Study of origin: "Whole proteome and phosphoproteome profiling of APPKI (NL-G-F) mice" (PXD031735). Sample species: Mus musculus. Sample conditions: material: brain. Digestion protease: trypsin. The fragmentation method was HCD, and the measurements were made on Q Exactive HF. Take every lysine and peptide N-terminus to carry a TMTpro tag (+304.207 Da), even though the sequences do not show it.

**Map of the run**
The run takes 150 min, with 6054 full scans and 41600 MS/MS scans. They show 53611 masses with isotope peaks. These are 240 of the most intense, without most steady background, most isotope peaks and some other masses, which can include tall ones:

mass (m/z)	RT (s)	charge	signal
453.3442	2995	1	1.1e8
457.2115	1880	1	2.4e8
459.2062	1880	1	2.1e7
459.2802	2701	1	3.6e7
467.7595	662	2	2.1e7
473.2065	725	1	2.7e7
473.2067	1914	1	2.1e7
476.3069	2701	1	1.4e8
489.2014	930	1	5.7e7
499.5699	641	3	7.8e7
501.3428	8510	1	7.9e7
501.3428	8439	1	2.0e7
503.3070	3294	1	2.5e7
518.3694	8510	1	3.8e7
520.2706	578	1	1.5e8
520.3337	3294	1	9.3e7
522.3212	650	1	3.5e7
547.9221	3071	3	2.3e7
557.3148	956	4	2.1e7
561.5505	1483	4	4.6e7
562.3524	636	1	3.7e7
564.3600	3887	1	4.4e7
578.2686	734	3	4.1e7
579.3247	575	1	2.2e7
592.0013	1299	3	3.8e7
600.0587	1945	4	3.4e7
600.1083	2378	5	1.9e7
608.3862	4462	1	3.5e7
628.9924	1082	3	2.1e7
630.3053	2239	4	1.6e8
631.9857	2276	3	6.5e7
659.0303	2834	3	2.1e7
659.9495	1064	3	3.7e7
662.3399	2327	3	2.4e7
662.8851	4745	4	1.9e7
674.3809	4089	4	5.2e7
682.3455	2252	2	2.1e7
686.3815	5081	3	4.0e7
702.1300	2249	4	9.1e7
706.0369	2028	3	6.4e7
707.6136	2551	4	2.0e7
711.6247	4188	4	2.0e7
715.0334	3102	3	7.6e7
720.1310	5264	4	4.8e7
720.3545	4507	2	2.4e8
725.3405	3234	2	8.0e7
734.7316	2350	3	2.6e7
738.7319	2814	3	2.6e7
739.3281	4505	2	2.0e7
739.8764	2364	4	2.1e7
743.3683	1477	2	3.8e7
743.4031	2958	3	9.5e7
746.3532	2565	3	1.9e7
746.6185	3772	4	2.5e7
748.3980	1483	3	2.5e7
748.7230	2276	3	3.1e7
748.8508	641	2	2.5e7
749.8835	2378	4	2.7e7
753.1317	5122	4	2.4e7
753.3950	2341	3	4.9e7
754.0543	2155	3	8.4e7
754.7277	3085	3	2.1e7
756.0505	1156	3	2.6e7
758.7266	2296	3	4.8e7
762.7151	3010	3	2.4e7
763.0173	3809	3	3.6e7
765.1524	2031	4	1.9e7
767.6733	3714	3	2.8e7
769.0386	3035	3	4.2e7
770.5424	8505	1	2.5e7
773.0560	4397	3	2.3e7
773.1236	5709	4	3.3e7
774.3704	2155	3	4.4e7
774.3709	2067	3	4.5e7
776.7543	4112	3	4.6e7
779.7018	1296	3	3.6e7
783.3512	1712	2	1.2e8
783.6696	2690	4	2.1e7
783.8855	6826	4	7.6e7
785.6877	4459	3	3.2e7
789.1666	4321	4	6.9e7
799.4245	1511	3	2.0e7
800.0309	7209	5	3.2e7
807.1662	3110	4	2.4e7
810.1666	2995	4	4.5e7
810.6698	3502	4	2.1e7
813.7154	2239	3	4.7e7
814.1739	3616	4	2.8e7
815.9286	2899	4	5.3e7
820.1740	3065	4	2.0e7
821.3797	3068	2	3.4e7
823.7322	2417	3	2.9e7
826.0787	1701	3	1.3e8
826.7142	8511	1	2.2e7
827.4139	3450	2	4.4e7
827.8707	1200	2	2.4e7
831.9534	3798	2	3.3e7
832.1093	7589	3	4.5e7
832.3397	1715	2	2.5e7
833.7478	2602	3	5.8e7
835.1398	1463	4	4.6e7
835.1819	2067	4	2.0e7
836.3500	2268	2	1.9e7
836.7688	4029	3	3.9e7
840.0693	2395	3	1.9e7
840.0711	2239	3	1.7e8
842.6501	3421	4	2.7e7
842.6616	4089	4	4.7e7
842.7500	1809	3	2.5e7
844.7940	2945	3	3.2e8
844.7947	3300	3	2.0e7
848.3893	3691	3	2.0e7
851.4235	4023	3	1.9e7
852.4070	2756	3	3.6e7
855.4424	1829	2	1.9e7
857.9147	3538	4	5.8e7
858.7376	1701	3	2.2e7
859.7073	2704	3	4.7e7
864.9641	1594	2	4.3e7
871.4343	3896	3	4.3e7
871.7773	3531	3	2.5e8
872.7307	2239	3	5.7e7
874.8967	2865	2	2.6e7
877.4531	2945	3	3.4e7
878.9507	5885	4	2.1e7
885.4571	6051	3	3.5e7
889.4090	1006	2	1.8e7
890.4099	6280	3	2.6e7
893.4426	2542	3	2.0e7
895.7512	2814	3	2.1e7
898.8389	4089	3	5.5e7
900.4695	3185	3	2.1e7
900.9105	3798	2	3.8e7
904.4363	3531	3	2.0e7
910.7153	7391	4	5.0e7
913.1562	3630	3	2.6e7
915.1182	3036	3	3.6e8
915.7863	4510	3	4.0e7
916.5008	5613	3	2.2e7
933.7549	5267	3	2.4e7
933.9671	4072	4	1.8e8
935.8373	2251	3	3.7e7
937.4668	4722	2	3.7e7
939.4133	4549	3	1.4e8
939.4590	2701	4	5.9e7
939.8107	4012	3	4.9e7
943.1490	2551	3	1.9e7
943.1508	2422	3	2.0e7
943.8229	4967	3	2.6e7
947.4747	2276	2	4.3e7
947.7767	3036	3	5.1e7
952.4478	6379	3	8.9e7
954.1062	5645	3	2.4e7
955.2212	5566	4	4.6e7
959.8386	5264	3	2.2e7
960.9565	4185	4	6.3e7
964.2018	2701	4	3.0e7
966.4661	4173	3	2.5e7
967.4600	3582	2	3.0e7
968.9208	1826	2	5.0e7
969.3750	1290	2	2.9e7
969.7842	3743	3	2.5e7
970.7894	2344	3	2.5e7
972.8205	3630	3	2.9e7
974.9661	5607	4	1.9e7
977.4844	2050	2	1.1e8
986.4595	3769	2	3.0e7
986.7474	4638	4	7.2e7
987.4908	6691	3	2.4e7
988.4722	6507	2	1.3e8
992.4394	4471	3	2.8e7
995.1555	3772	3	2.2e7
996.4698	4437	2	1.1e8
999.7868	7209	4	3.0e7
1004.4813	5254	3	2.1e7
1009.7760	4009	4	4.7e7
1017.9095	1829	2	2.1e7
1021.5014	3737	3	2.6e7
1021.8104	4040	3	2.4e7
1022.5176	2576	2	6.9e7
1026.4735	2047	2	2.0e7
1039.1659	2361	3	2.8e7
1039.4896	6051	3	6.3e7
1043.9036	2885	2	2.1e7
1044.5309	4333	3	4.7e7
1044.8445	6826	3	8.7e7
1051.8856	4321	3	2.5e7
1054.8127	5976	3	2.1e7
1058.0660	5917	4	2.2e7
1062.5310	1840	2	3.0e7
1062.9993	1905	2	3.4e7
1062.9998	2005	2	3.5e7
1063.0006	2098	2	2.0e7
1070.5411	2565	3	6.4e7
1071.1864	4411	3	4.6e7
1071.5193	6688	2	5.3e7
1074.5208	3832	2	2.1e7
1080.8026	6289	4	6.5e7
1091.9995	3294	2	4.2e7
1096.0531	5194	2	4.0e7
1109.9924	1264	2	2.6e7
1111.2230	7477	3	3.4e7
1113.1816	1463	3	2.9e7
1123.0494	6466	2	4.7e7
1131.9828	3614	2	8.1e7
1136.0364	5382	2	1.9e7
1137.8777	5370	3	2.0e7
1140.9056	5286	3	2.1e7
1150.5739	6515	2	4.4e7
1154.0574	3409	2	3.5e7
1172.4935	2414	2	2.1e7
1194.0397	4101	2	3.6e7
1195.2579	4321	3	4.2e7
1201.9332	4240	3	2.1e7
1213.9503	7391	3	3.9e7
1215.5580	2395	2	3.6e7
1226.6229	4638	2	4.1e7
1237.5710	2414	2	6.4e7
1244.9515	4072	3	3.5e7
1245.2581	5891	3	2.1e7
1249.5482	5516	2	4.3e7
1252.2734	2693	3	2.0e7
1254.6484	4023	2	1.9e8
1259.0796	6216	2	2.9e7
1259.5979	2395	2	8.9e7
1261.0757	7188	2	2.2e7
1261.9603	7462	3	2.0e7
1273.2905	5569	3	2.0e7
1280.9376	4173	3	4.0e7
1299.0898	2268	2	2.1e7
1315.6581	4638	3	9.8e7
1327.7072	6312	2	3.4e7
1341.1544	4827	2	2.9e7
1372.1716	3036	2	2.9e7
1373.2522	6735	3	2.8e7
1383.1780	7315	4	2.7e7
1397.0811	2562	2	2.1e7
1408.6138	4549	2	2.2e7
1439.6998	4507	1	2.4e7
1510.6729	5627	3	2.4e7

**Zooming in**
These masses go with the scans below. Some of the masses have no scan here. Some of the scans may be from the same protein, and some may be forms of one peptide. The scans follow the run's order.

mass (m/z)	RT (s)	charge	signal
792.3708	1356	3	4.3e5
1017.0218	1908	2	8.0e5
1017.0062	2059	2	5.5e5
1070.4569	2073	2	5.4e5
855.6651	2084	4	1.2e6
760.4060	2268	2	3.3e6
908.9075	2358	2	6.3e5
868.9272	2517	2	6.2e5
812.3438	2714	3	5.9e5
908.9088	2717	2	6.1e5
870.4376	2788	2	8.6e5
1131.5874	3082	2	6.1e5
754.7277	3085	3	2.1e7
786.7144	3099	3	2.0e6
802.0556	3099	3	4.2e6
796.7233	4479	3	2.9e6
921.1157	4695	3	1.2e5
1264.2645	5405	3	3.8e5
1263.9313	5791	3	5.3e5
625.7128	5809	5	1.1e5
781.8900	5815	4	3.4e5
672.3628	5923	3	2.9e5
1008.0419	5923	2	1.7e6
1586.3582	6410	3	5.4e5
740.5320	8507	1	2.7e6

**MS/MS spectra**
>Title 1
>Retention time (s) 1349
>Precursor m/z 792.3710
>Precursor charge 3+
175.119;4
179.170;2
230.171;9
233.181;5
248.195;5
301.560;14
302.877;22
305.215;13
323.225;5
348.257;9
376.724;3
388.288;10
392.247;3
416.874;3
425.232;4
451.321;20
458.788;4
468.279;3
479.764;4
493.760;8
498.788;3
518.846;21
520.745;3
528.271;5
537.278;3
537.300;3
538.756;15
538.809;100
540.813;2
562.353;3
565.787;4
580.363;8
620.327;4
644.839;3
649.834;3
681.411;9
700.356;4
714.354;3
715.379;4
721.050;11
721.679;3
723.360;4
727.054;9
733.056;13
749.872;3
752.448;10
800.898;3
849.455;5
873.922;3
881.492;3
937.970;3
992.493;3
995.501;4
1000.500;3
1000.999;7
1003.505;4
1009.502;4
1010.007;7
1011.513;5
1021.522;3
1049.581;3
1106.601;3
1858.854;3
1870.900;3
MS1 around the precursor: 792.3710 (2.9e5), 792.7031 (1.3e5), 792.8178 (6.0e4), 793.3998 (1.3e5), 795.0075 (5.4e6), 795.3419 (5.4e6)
Peak labels:
tag ion	305.215
y4^2	376.724
y1	451.321
b1	468.279
b2-H3PO4	537.300
y2-H2O	562.353
y2	580.363
y3	681.411
y11-H3PO4^2	700.356
y4	752.448
y5	881.492
y7	1049.581
y8	1106.601
Best hit: YS[Phospho]RSSHS[Phospho]GPAEATEK
Posterior probability: 0.30
Alternative assignments: YS[Phospho]RSS[Phospho]HSGPAEATEK [0.25]; YS[Phospho]RS[Phospho]SHSGPAEATEK [0.15]; YSRS[Phospho]SHS[Phospho]GPAEATEK [0.10]
From: C-type mannose receptor 2 (Mrc2, Q64449)

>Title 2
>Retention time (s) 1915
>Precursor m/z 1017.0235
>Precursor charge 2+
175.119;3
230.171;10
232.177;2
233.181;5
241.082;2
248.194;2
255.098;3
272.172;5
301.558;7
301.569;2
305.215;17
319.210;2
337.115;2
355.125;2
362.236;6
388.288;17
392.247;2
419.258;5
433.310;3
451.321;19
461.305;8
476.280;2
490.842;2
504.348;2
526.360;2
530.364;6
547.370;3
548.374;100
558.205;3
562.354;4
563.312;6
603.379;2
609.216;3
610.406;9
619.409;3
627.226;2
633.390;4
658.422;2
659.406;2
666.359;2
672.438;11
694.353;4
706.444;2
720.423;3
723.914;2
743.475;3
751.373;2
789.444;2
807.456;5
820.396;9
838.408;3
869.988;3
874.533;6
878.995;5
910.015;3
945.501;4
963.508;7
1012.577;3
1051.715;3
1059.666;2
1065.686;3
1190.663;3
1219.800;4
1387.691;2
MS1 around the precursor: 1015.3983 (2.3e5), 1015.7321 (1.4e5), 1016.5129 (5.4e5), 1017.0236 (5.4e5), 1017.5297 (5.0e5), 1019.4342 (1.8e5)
Peak labels:
tag ion	305.215
b1	419.258
y1-H2O	433.310
y1	451.321
b2	476.280
y2-H2O	530.364
y2	548.374
b3	563.312
y3-H2O	658.422
y3-NH3	659.406
a4	666.359
b4	694.353
b5	751.373
b6-H3PO4	820.396
Best hit: NGSMGS[Phospho]PVNQQPK as its M+1 isotope
Posterior probability: 0.90
From: Protein FAM219A (Fam219a, Q9D772)

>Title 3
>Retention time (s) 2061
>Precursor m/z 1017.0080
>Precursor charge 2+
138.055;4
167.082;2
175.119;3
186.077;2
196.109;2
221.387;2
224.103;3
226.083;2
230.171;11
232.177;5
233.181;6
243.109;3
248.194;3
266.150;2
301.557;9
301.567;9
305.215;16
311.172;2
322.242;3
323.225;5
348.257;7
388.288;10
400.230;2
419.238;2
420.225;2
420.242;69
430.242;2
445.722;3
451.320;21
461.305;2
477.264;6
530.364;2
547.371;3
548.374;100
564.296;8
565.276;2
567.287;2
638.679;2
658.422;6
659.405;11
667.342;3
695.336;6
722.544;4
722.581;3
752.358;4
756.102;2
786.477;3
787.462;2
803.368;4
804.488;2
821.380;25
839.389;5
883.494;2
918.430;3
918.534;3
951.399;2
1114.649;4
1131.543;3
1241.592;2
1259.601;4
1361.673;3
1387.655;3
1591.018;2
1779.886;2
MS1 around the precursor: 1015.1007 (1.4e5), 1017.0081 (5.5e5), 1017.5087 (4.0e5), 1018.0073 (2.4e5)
Peak labels:
int(NQ)	243.109
tag ion	305.215
int(PVN)	311.172
b1	420.242
y1	451.320
b2	477.264
y2-H2O	530.364
y2	548.374
int(PVNQQ)	567.287
y3-H2O	658.422
y3-NH3	659.405
y4-H2O	786.477
y4-NH3	787.462
y4	804.488
b6-H3PO4	821.380
b7-H3PO4	918.430
y5	918.534
y7	1114.649
b9-H3PO4	1131.543
b10-H3PO4	1259.601
b11-H3PO4	1387.655
Best hit: N[Deamidated]GS[Phospho]MGSPVNQQPK
Posterior probability: 0.70
From: Protein FAM219A (Fam219a, Q9D772), if the peptide is right

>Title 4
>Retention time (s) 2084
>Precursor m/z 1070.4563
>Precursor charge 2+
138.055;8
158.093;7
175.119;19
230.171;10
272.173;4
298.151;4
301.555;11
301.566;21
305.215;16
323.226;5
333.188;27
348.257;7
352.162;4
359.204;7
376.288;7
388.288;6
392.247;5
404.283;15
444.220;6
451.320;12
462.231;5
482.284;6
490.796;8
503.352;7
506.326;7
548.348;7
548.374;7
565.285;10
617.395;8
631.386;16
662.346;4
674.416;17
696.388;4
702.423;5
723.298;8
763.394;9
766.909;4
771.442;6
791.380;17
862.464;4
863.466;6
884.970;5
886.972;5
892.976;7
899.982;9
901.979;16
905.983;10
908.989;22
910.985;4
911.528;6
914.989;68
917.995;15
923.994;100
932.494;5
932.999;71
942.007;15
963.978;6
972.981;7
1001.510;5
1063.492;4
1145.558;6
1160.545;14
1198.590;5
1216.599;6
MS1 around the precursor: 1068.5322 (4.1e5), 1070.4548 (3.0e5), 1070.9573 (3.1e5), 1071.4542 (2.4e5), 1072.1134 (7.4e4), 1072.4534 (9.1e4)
Peak labels:
y1-NH3	158.093
y1	175.119
tag ion	305.215
y3	333.188
b1	392.247
y4-H2O	444.220
y4	462.231
b2	548.348
b3-H3PO4	631.386
y6	662.346
b4-H3PO4	702.423
y7	763.394
y8	862.464
Best hit: SRT[Phospho]AS[Phospho]GSS[Phospho]VTSLEGTR
Posterior probability: 0.40
Alternative assignments: SRT[Phospho]AS[Phospho]GS[Phospho]SVTSLEGTR [0.25]; SRT[Phospho]ASGS[Phospho]S[Phospho]VTSLEGTR [0.15]
From: Protein NDRG1 (Ndrg1, Q62433)

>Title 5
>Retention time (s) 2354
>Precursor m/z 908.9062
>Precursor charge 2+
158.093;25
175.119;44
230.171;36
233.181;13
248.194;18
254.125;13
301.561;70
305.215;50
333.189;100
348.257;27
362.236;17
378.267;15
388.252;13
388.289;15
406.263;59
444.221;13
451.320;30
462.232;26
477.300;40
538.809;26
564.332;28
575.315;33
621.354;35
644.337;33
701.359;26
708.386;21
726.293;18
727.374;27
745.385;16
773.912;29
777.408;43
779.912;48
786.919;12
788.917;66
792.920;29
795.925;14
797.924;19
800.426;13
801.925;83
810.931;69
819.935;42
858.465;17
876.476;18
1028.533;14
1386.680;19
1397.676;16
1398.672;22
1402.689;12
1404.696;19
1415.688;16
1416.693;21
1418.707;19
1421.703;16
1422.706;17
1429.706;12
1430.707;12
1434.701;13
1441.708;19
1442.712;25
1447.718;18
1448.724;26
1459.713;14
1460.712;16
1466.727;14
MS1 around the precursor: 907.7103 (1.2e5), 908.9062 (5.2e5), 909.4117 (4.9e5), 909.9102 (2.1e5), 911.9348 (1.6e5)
Peak labels:
y1-NH3	158.093
y1	175.119
tag ion	305.215
y3	333.189
a1	378.267
b1	406.263
y4-H2O	444.221
y4	462.232
b2	477.300
b3	564.332
y5	575.315
b4	621.354
y6-H3PO4	644.337
b5	708.386
y7-H3PO4	745.385
b6-H3PO4	777.408
b7-H3PO4	876.476
Best hit: TASGSS[Phospho]VTS[Phospho]LEGTR
Posterior probability: 0.90
From: Protein NDRG1 (Ndrg1, Q62433)

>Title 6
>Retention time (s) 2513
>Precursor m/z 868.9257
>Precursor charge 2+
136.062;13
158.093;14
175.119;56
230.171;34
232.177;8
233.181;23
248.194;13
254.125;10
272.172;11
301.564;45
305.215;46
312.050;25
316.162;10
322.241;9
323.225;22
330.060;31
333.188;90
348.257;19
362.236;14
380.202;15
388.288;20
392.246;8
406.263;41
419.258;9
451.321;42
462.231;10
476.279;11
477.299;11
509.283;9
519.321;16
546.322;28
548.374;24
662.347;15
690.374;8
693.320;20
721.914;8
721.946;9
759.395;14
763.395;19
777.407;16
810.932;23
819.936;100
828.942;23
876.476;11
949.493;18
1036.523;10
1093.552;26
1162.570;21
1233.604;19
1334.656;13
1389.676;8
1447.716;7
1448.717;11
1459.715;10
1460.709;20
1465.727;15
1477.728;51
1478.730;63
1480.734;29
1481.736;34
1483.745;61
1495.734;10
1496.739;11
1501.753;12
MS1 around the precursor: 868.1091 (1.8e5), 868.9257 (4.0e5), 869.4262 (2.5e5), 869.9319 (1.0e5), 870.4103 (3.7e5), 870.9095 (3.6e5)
Compared with scan 5, the neutral mass is about 79.96 Da lighter. Recurring here: that scan's b1, b2, y1, y3 and y4.
Peak labels:
y1-NH3	158.093
y1	175.119
tag ion	305.215
y3-NH3	316.162
y3	333.188
b1	406.263
y4	462.231
b2	477.299
b3-H3PO4	546.322
y6	662.347
b5-H3PO4	690.374
y7	763.395
b6-H3PO4	777.407
precursor-H3PO4^2	819.936
b7-H3PO4	876.476
y9	949.493
y10	1036.523
y11	1093.552
y12-H3PO4	1162.570
y13-H3PO4	1233.604
Best hit: TAS[Phospho]GSSVTSLEGTR
Posterior probability: 0.99
From: Protein NDRG1 (Ndrg1, Q62433)

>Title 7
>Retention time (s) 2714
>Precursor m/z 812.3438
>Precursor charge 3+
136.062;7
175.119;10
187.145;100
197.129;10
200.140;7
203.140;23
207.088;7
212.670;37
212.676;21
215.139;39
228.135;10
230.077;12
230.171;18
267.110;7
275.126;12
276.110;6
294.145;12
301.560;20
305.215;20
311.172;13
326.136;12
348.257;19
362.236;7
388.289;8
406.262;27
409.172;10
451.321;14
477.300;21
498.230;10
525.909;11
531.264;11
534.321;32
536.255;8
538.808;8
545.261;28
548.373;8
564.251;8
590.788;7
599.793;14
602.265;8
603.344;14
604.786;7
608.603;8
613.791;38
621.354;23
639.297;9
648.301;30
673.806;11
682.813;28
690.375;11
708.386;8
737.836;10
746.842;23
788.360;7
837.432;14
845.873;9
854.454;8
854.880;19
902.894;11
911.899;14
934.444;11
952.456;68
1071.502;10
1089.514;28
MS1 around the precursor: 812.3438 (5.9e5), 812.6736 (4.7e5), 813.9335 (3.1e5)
Peak labels:
y2	203.140
tag ion	305.215
b1	406.262
b2	477.300
b3	534.321
b8-H2O^2	536.255
b8^2	545.261
b4-H2O	603.344
b9-H2O^2	604.786
b9^2	613.791
b4	621.354
b10-H3PO4^2	648.301
b5-H2O	690.375
b5	708.386
b6	837.432
b7-H2O	934.444
b7	952.456
b8-H2O	1071.502
b8	1089.514
Best hit: TAGSSEDHHS[Phospho]SQTDNIT[Phospho]LA
Posterior probability: 0.30
Alternative assignments: TAGSSEDHHS[Phospho]S[Phospho]QTDNITLA [0.30]; TAGSSEDHHS[Phospho]SQT[Phospho]DNITLA [0.20]; TAGSSEDHHSS[Phospho]QTDNIT[Phospho]LA [0.05]
From: P2Y purinoceptor 13 (P2ry13, Q9D8I2)

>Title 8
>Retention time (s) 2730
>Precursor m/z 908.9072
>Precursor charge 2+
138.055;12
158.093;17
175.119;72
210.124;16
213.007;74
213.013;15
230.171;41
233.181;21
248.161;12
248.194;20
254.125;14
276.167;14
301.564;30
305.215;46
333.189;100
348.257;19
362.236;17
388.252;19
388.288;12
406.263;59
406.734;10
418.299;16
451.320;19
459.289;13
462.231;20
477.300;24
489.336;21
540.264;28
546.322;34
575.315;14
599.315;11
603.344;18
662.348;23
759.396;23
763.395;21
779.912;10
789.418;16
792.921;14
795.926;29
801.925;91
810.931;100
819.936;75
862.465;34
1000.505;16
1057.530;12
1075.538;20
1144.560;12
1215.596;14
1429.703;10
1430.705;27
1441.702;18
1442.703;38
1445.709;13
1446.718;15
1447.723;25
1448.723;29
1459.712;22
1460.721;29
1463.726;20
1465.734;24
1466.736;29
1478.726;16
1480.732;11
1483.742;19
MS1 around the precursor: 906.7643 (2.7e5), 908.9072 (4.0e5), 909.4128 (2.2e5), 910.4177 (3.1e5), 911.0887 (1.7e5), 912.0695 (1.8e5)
Same precursor as scan 5, but 6 min later. A modification may sit on another residue here, which would move the fragments between the two sites. Recurring here: that scan's b1, b2, y1, y3, y4 and y5.
Peak labels:
y1-NH3	158.093
y1	175.119
y2	276.167
tag ion	305.215
y3	333.189
b1	406.263
b2-H2O	459.289
y4	462.231
b2	477.300
b3-H3PO4	546.322
y5	575.315
b4-H3PO4	603.344
y6	662.348
y7	763.395
y8	862.465
y11-H3PO4	1075.538
Best hit: TAS[Phospho]GSS[Phospho]VTSLEGTR
Posterior probability: 0.60
Alternative assignments: TAS[Phospho]GS[Phospho]SVTSLEGTR [0.35]
From: Protein NDRG1 (Ndrg1, Q62433)

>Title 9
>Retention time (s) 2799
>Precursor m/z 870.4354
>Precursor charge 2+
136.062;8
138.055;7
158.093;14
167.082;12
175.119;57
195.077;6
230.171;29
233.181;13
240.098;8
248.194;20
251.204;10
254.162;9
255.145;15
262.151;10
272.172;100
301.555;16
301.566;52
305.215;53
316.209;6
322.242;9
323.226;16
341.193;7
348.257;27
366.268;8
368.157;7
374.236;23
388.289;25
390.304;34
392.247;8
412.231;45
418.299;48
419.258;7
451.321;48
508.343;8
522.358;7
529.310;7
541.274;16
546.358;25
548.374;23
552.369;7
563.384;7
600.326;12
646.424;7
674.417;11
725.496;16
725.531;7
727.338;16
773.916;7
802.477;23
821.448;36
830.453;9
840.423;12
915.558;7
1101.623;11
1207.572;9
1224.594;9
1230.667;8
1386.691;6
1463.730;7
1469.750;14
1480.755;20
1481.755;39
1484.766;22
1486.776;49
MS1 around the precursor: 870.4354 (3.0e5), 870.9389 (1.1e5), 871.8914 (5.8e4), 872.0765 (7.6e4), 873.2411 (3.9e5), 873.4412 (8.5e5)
Peak labels:
y1-NH3	158.093
y1	175.119
y2-H2O	254.162
y2-NH3	255.145
y2	272.172
tag ion	305.215
y3-H3PO4	341.193
a1	390.304
y4-H3PO4	412.231
b1	418.299
y5-H3PO4	541.274
b2	546.358
a3	646.424
b3	674.417
y7-H3PO4	727.338
b4	802.477
precursor-H3PO4^2	821.448
y8-H3PO4	840.423
b5	915.558
b7	1101.623
y11-H3PO4	1224.594
b8	1230.667
Best hit: IQQQLGEEAS[Phospho]PR
Posterior probability: 0.99
From: Rho guanine nucleotide exchange factor 40 (Arhgef40, Q3UPH7)

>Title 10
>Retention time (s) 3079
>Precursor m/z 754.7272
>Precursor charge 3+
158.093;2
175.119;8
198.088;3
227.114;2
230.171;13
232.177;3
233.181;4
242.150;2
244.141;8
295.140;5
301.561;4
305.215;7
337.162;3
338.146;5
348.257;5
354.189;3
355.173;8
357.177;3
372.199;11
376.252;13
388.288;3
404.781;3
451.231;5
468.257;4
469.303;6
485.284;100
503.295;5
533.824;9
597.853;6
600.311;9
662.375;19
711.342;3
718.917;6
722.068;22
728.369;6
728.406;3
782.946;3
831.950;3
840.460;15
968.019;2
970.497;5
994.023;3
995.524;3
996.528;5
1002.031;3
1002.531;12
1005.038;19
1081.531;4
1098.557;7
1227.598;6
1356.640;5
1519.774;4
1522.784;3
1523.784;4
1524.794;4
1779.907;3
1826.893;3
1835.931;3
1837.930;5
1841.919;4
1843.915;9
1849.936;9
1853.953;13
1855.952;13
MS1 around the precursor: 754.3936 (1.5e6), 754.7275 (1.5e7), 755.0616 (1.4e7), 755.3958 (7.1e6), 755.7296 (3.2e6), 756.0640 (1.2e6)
Peak labels:
y1-NH3	158.093
y1	175.119
int(LQ)	242.150
y2-H3PO4	244.141
tag ion	305.215
a1	348.257
int(LQD)	357.177
y3-H3PO4	372.199
b1	376.252
b2^2	404.781
b3^2	469.303
y4-H3PO4	485.284
b4^2	533.824
b5^2	597.853
y5-H3PO4	600.311
b6^2	662.375
b7^2	718.917
precursor-H3PO4^3	722.068
y6-H3PO4	728.369
b8^2	782.946
b9-NH3^2	831.950
b9^2	840.460
y8-H3PO4	970.497
y9-H3PO4	1098.557
y10-H3PO4	1227.598
y11-H3PO4	1356.640
Best hit: AKEEQELQDIQS[Phospho]R
Posterior probability: 0.99
From: Neuronal membrane glycoprotein M6-b (Gpm6b, P35803)

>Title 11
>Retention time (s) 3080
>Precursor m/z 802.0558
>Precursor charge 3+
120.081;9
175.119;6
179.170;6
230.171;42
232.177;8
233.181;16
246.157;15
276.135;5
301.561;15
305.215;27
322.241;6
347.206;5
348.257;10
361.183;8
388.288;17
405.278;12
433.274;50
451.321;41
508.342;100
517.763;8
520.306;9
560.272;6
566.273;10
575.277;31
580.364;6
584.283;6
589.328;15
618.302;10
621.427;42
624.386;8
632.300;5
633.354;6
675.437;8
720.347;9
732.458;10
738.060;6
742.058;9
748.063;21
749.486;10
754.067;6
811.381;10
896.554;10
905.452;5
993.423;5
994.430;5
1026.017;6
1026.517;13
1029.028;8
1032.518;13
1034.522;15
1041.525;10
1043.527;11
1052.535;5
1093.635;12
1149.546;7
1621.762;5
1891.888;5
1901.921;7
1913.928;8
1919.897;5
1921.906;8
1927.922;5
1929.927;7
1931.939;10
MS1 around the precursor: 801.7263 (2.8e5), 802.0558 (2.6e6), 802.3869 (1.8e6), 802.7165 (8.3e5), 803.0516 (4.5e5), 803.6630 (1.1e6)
Peak labels:
Imm-F	120.081
int(FQ)	276.135
tag ion	305.215
a1	405.278
b1	433.274
y1	451.321
y2	508.342
b7-H3PO4^2	517.763
b2	520.306
b8-H3PO4^2	575.277
b3-H3PO4	589.328
y3	621.427
b9-H3PO4^2	632.300
y4-NH3	732.458
y4	749.486
y5	896.554
b7-H3PO4	1034.522
y7-CH4SO	1093.635
b8-H3PO4	1149.546
Best hit: QSS[Phospho]SSRDDNM[Oxidation]FQIGK
Posterior probability: 0.65
Alternative assignments: QSSSS[Phospho]RDDNM[Oxidation]FQIGK [0.15]; QSSS[Phospho]SRDDNM[Oxidation]FQIGK [0.15]
From: Activated RNA polymerase II transcriptional coactivator p15 (Sub1, P11031)

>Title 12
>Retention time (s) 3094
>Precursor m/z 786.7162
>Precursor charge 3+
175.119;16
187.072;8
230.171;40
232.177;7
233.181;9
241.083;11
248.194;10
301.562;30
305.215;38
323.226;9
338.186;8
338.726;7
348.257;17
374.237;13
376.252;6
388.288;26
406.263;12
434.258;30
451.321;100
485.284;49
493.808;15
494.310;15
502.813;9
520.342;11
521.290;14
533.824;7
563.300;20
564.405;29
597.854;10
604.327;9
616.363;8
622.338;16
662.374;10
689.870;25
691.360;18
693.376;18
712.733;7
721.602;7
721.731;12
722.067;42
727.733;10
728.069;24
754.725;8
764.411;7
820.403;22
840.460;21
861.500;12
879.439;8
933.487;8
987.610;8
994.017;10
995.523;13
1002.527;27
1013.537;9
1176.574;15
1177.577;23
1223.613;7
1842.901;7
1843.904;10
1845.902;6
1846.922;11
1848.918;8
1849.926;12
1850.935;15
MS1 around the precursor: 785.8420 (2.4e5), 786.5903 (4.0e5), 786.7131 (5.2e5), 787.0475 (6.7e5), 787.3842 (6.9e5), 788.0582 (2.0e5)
Peak labels:
tag ion	305.215
y3-H3PO4^2	338.726
a1	406.263
b1	434.258
y1	451.321
y2-H3PO4	520.342
b2	563.300
b3	691.360
b4	820.403
b5	933.487
b7	1176.574
Best hit: EEQELQDIQS[Phospho]RS[Phospho]K
Posterior probability: 0.99
From: Neuronal membrane glycoprotein M6-b (Gpm6b, P35803)

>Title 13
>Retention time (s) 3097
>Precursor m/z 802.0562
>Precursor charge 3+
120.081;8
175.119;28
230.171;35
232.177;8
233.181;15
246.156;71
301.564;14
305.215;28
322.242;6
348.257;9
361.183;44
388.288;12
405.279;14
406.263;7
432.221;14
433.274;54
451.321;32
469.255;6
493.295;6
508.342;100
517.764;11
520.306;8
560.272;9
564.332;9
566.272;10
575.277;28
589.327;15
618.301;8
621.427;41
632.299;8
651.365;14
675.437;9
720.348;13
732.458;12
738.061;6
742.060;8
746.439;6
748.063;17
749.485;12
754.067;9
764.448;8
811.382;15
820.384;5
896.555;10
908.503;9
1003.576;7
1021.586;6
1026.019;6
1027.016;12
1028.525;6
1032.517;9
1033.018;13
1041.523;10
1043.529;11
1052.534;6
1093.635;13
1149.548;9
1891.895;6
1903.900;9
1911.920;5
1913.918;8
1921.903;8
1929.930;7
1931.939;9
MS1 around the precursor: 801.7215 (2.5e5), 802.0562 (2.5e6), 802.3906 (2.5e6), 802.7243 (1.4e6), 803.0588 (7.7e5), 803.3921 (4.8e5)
Peak labels:
Imm-F	120.081
tag ion	305.215
a1	405.279
b1	433.274
y1	451.321
y2	508.342
b7-H3PO4^2	517.764
b2	520.306
b8-H3PO4^2	575.277
b3-H3PO4	589.327
y3	621.427
b9-H3PO4^2	632.299
y4-NH3	732.458
y4	749.485
y5	896.555
y7-CH4SO	1093.635
b8-H3PO4	1149.548
Best hit: QSS[Phospho]SSRDDNM[Oxidation]FQIGK
Posterior probability: 0.65
Alternative assignments: QSSSS[Phospho]RDDNM[Oxidation]FQIGK [0.15]; QSSS[Phospho]SRDDNM[Oxidation]FQIGK [0.15]
From: Activated RNA polymerase II transcriptional coactivator p15 (Sub1, P11031)

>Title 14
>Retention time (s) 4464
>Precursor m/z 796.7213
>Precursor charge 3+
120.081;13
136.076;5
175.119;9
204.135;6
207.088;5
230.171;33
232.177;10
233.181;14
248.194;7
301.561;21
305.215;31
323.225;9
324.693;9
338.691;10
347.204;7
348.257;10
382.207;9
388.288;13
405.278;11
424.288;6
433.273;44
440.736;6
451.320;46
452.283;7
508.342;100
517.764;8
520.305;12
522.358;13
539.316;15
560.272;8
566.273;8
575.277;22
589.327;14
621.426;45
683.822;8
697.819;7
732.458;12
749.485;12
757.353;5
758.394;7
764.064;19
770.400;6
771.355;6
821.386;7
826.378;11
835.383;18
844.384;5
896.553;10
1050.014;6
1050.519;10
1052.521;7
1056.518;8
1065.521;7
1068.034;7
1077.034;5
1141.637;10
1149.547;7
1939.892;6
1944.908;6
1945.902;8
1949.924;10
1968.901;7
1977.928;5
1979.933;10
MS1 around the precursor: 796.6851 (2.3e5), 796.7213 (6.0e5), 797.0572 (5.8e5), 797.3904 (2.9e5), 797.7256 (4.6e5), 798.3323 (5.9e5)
Peak labels:
Imm-F	120.081
tag ion	305.215
a1	405.278
b1	433.273
y1	451.320
y2	508.342
b7-H3PO4^2	517.764
b2	520.305
b8-H3PO4^2	575.277
b3-H3PO4	589.327
y3	621.426
b10-H3PO4^2	697.819
y4-NH3	732.458
y4	749.485
precursor-H3PO4^3	764.064
b11-H3PO4^2	771.355
b12-H3PO4^2	835.383
y5	896.553
y7	1141.637
b8-H3PO4	1149.547
Best hit: QSS[Phospho]SSRDDNMFQIGK
Posterior probability: 0.65
Alternative assignments: QSSSS[Phospho]RDDNMFQIGK [0.15]; QSSS[Phospho]SRDDNMFQIGK [0.15]
From: Activated RNA polymerase II transcriptional coactivator p15 (Sub1, P11031)

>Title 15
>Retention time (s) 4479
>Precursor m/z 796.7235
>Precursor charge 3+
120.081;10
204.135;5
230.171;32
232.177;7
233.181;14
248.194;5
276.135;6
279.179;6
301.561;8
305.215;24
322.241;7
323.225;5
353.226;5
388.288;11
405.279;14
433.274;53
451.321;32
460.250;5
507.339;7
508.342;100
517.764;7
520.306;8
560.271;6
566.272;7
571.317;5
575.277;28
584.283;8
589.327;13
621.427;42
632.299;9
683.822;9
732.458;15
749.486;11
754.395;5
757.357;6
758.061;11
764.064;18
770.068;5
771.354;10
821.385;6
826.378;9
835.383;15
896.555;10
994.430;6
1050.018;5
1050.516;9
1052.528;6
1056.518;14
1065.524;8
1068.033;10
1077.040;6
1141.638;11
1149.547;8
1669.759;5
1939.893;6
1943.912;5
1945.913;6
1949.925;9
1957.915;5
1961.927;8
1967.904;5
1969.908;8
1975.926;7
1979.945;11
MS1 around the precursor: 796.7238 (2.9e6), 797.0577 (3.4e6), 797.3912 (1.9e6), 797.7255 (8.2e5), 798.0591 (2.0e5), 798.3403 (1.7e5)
Peak labels:
Imm-F	120.081
int(FQ)	276.135
tag ion	305.215
a1	405.279
b1	433.274
y1	451.321
b6-H3PO4^2	460.250
y2	508.342
b7-H3PO4^2	517.764
b2	520.306
y7^2	571.317
b8-H3PO4^2	575.277
b3-H3PO4	589.327
y3	621.427
b9-H3PO4^2	632.299
y4-NH3	732.458
y4	749.486
precursor-H3PO4^3	764.064
b11-H3PO4^2	771.354
b12-H3PO4^2	835.383
y5	896.555
y7	1141.638
b8-H3PO4	1149.547
b12-H3PO4	1669.759
Best hit: QSS[Phospho]SSRDDNMFQIGK
Posterior probability: 0.65
Alternative assignments: QSSSS[Phospho]RDDNMFQIGK [0.20]; QSSS[Phospho]SRDDNMFQIGK [0.15]
From: Activated RNA polymerase II transcriptional coactivator p15 (Sub1, P11031)

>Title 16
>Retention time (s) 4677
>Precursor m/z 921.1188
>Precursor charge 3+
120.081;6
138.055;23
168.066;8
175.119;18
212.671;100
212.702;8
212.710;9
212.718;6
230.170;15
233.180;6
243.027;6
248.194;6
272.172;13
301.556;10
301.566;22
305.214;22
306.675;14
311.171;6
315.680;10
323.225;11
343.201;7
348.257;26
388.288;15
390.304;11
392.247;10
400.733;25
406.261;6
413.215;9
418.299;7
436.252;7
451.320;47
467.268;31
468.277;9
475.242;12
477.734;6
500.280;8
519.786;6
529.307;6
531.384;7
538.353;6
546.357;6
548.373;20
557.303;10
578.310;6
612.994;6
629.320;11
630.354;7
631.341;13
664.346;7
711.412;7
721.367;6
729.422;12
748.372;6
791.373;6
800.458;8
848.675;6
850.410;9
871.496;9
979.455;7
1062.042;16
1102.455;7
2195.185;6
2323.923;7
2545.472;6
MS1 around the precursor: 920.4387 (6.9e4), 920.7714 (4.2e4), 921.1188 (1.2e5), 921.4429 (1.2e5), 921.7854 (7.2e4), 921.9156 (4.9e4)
Peak labels:
y1	175.119
tag ion	305.214
b3-H2O^2	306.675
b3^2	315.680
b1	392.247
b5^2	400.733
b6^2	436.252
y3	475.242
b7^2	500.280
b8-H2O^2	519.786
b2	529.307
b9^2	557.303
b3	630.354
b4-H2O	711.412
b4	729.422
b5	800.458
b6	871.496
y9-CH4SO	1102.455
Best hit: SHTVAAQGGINAALGNM[Oxidation]EEDNWR
Posterior probability: 0.90
From: Succinate dehydrogenase [ubiquinone] flavoprotein subunit, mitochondrial (Sdha, Q8K2B3)

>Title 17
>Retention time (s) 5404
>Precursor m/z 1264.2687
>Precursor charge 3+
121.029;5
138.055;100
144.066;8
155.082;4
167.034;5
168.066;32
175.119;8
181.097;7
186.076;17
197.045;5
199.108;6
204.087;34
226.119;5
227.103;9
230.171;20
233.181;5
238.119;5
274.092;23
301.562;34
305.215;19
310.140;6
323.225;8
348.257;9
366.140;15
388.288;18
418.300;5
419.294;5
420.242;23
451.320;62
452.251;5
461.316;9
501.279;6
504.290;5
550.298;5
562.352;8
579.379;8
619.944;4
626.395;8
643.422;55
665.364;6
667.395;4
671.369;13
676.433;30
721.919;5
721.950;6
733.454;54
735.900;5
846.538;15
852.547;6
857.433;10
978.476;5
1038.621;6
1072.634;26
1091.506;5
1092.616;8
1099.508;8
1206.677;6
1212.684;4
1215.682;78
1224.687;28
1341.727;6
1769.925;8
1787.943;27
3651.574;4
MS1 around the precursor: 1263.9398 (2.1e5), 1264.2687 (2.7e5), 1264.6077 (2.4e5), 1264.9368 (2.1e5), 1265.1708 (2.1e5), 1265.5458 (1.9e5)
Peak labels:
tag ion	305.215
b1	420.242
y1	451.320
y2-NH3	562.352
y2	579.379
b6^2	671.369
y3	676.433
y4	733.454
y5	846.538
b2	852.547
b9^2	857.433
b3	1038.621
y7	1072.634
b14-H3PO4^2	1099.508
y9-H3PO4	1212.684
b6	1341.727
Best hit: DKWSTDQEDGS[Phospho]DQDLAGT[Phospho]PELGPQK as its M+1 isotope
Posterior probability: 0.99
From: Protein cordon-bleu (Cobl, Q5NBX1)

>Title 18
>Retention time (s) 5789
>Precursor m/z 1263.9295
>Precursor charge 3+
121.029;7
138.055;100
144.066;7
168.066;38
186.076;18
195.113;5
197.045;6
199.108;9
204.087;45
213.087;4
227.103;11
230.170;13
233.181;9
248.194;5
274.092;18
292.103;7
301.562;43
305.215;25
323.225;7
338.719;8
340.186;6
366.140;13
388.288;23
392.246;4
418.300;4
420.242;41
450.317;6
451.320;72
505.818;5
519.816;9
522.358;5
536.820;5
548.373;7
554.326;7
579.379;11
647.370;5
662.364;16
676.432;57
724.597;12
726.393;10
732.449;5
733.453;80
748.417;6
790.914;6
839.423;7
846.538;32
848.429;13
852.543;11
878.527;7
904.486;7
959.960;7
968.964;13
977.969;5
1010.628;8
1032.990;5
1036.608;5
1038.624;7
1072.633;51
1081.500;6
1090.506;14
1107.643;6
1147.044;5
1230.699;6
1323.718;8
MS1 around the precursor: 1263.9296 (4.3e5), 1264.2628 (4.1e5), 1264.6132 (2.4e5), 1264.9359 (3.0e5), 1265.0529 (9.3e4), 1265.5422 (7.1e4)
Peak labels:
int(PE-CO)	199.108
int(PE)	227.103
tag ion	305.215
y3^2	338.719
int(PEL)	340.186
a1	392.246
b1	420.242
y1	451.320
b3^2	519.816
y7^2	536.820
b4-H3PO4^2	554.326
y2	579.379
b6-H3PO4^2	662.364
y3	676.432
b7-H3PO4^2	726.393
y4	733.453
b8-H3PO4^2	790.914
y5	846.538
b9-H3PO4^2	848.429
b2	852.543
b12-H3PO4^2	977.969
a3	1010.628
b3	1038.624
y7	1072.633
b4-H3PO4	1107.643
b6-H3PO4	1323.718
Best hit: DKWS[Phospho]TDQEDGSDQDLAGT[Phospho]PELGPQK
Posterior probability: 0.65
Alternative assignments: DKWS[Phospho]TDQEDGS[Phospho]DQDLAGTPELGPQK [0.25]; DKWST[Phospho]DQEDGSDQDLAGT[Phospho]PELGPQK [0.10]
From: Protein cordon-bleu (Cobl, Q5NBX1)

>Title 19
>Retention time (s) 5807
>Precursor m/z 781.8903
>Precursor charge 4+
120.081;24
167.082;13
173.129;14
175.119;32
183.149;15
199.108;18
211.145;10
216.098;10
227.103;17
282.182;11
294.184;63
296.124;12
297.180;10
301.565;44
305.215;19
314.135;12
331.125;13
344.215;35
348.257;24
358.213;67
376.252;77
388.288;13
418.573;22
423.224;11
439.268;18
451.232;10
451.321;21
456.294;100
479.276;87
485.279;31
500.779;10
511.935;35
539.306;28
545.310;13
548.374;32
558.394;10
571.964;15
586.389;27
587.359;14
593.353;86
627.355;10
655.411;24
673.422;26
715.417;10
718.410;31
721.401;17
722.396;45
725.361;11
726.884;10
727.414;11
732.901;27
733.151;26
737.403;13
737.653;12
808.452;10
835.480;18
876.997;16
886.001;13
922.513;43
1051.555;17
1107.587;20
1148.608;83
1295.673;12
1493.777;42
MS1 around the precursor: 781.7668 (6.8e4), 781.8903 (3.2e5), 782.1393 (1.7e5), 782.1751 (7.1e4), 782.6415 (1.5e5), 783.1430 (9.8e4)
Peak labels:
Imm-F	120.081
y1	175.119
int(PL-CO)	183.149
int(TP)	199.108
int(PL)	211.145
int(PE)	227.103
int(PLA)	282.182
b3-H3PO4^2	294.184
int(PES-H2O)	296.124
y5^2	297.180
tag ion	305.215
int(PES)	314.135
b4-H3PO4^2	358.213
y4-NH3	439.268
b9^3	451.232
y4	456.294
b7-H3PO4^2	500.779
b3-H3PO4	587.359
y5	593.353
b9-H3PO4^2	627.355
b4-H3PO4	715.417
y6	722.396
y7	835.480
y8	922.513
y9	1051.555
y20-H3PO4^2	1107.587
y10	1148.608
y11	1295.673
y13	1493.777
Best hit: RGS[Phospho]QPSTPRLS[Phospho]PTFPESIEHPLAR
Posterior probability: 0.90
Alternative assignments: RGS[Phospho]QPSTPRLSPT[Phospho]FPESIEHPLAR [0.05]
From: RNA-binding E3 ubiquitin-protein ligase MEX3C (Mex3c, Q05A36)

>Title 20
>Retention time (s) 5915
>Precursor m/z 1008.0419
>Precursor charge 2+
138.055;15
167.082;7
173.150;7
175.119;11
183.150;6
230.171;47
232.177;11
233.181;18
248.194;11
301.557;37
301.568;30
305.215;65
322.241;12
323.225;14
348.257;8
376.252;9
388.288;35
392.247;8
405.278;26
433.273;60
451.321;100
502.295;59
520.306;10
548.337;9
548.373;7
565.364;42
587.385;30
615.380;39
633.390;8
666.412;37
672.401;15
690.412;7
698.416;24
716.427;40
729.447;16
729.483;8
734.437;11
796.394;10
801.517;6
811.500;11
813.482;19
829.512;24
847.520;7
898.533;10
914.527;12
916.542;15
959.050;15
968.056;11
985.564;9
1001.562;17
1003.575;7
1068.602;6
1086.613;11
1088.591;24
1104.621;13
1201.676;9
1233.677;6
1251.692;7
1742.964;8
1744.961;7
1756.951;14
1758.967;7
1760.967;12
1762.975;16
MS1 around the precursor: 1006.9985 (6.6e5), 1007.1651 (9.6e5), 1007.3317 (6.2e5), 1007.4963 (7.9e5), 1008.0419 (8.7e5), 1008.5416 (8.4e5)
Peak labels:
tag ion	305.215
a1	405.278
b1	433.273
y1	451.321
b2-H3PO4	502.295
y2-NH3	548.337
y2	565.364
b3-H3PO4	615.380
y3	666.412
b4-H3PO4	716.427
b4-H2O	796.394
y4	813.482
b5-H3PO4	829.512
y5	914.527
b6-H3PO4	916.542
precursor-H3PO4^2	959.050
y6	1001.562
b7-H3PO4	1003.575
y7	1088.591
b8-H3PO4	1104.621
y8	1201.676
b9-H3PO4	1251.692
Best hit: QS[Phospho]LTLSSTFTNK
Posterior probability: 0.85
Alternative assignments: QSLT[Phospho]LSSTFTNK [0.10]
From: High affinity choline transporter 1 (Slc5a7, Q8BGY9)

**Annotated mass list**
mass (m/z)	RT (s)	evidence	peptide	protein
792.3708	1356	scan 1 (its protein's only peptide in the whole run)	YS[Phospho]RSSHS[Phospho]GPAEATEK (site uncertain)	Mrc2 (rests on one peptide)
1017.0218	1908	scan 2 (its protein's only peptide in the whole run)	NGSMGS[Phospho]PVNQQPK as its M+1 isotope	Fam219a (rests on one peptide)
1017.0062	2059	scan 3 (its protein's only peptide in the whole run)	N[Deamidated]GS[Phospho]MGSPVNQQPK (uncertain)	Fam219a, if the peptide is right (rests on one peptide)
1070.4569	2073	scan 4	SRT[Phospho]AS[Phospho]GSS[Phospho]VTSLEGTR (site uncertain)	Ndrg1
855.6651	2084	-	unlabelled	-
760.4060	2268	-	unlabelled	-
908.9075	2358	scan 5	TASGSS[Phospho]VTS[Phospho]LEGTR	Ndrg1
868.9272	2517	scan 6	TAS[Phospho]GSSVTSLEGTR	Ndrg1
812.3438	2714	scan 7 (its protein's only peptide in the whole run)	TAGSSEDHHS[Phospho]SQTDNIT[Phospho]LA (site uncertain)	P2ry13 (rests on one peptide)
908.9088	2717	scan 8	TAS[Phospho]GSS[Phospho]VTSLEGTR (site uncertain)	Ndrg1
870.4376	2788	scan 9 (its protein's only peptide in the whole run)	IQQQLGEEAS[Phospho]PR	Arhgef40 (rests on one peptide)
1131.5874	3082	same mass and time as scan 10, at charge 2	AKEEQELQDIQS[Phospho]R	Gpm6b
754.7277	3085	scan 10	AKEEQELQDIQS[Phospho]R	Gpm6b
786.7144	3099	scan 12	EEQELQDIQS[Phospho]RS[Phospho]K	Gpm6b
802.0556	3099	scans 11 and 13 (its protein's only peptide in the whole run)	QSS[Phospho]SSRDDNM[Oxidation]FQIGK (site uncertain)	Sub1 (rests on one peptide)
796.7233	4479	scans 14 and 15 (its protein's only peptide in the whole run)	QSS[Phospho]SSRDDNMFQIGK (site uncertain)	Sub1 (rests on one peptide)
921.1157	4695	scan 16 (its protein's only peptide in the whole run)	SHTVAAQGGINAALGNM[Oxidation]EEDNWR	Sdha (rests on one peptide)
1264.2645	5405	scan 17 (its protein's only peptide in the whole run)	DKWSTDQEDGS[Phospho]DQDLAGT[Phospho]PELGPQK as its M+1 isotope	Cobl (rests on one peptide)
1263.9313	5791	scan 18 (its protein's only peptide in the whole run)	DKWS[Phospho]TDQEDGSDQDLAGT[Phospho]PELGPQK (site uncertain)	Cobl (rests on one peptide)
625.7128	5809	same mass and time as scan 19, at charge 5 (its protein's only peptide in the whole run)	RGS[Phospho]QPSTPRLS[Phospho]PTFPESIEHPLAR (site uncertain)	Mex3c (rests on one peptide)
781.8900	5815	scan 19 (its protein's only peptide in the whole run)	RGS[Phospho]QPSTPRLS[Phospho]PTFPESIEHPLAR (site uncertain)	Mex3c (rests on one peptide)
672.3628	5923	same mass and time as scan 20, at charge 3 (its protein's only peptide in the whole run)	QS[Phospho]LTLSSTFTNK (site uncertain)	Slc5a7 (rests on one peptide)
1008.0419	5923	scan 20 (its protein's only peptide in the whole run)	QS[Phospho]LTLSSTFTNK (site uncertain)	Slc5a7 (rests on one peptide)
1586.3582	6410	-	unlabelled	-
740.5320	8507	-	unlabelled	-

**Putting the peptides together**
- Scans 4, 5, 6 and 8: 2 peptides of Protein NDRG1 (Ndrg1, Q62433). These scans cover residues 326-341 of its 394 residues.
- Scans 10 and 12: 2 peptides of Neuronal membrane glycoprotein M6-b (Gpm6b, P35803). These scans cover residues 307-321 of its 328 residues.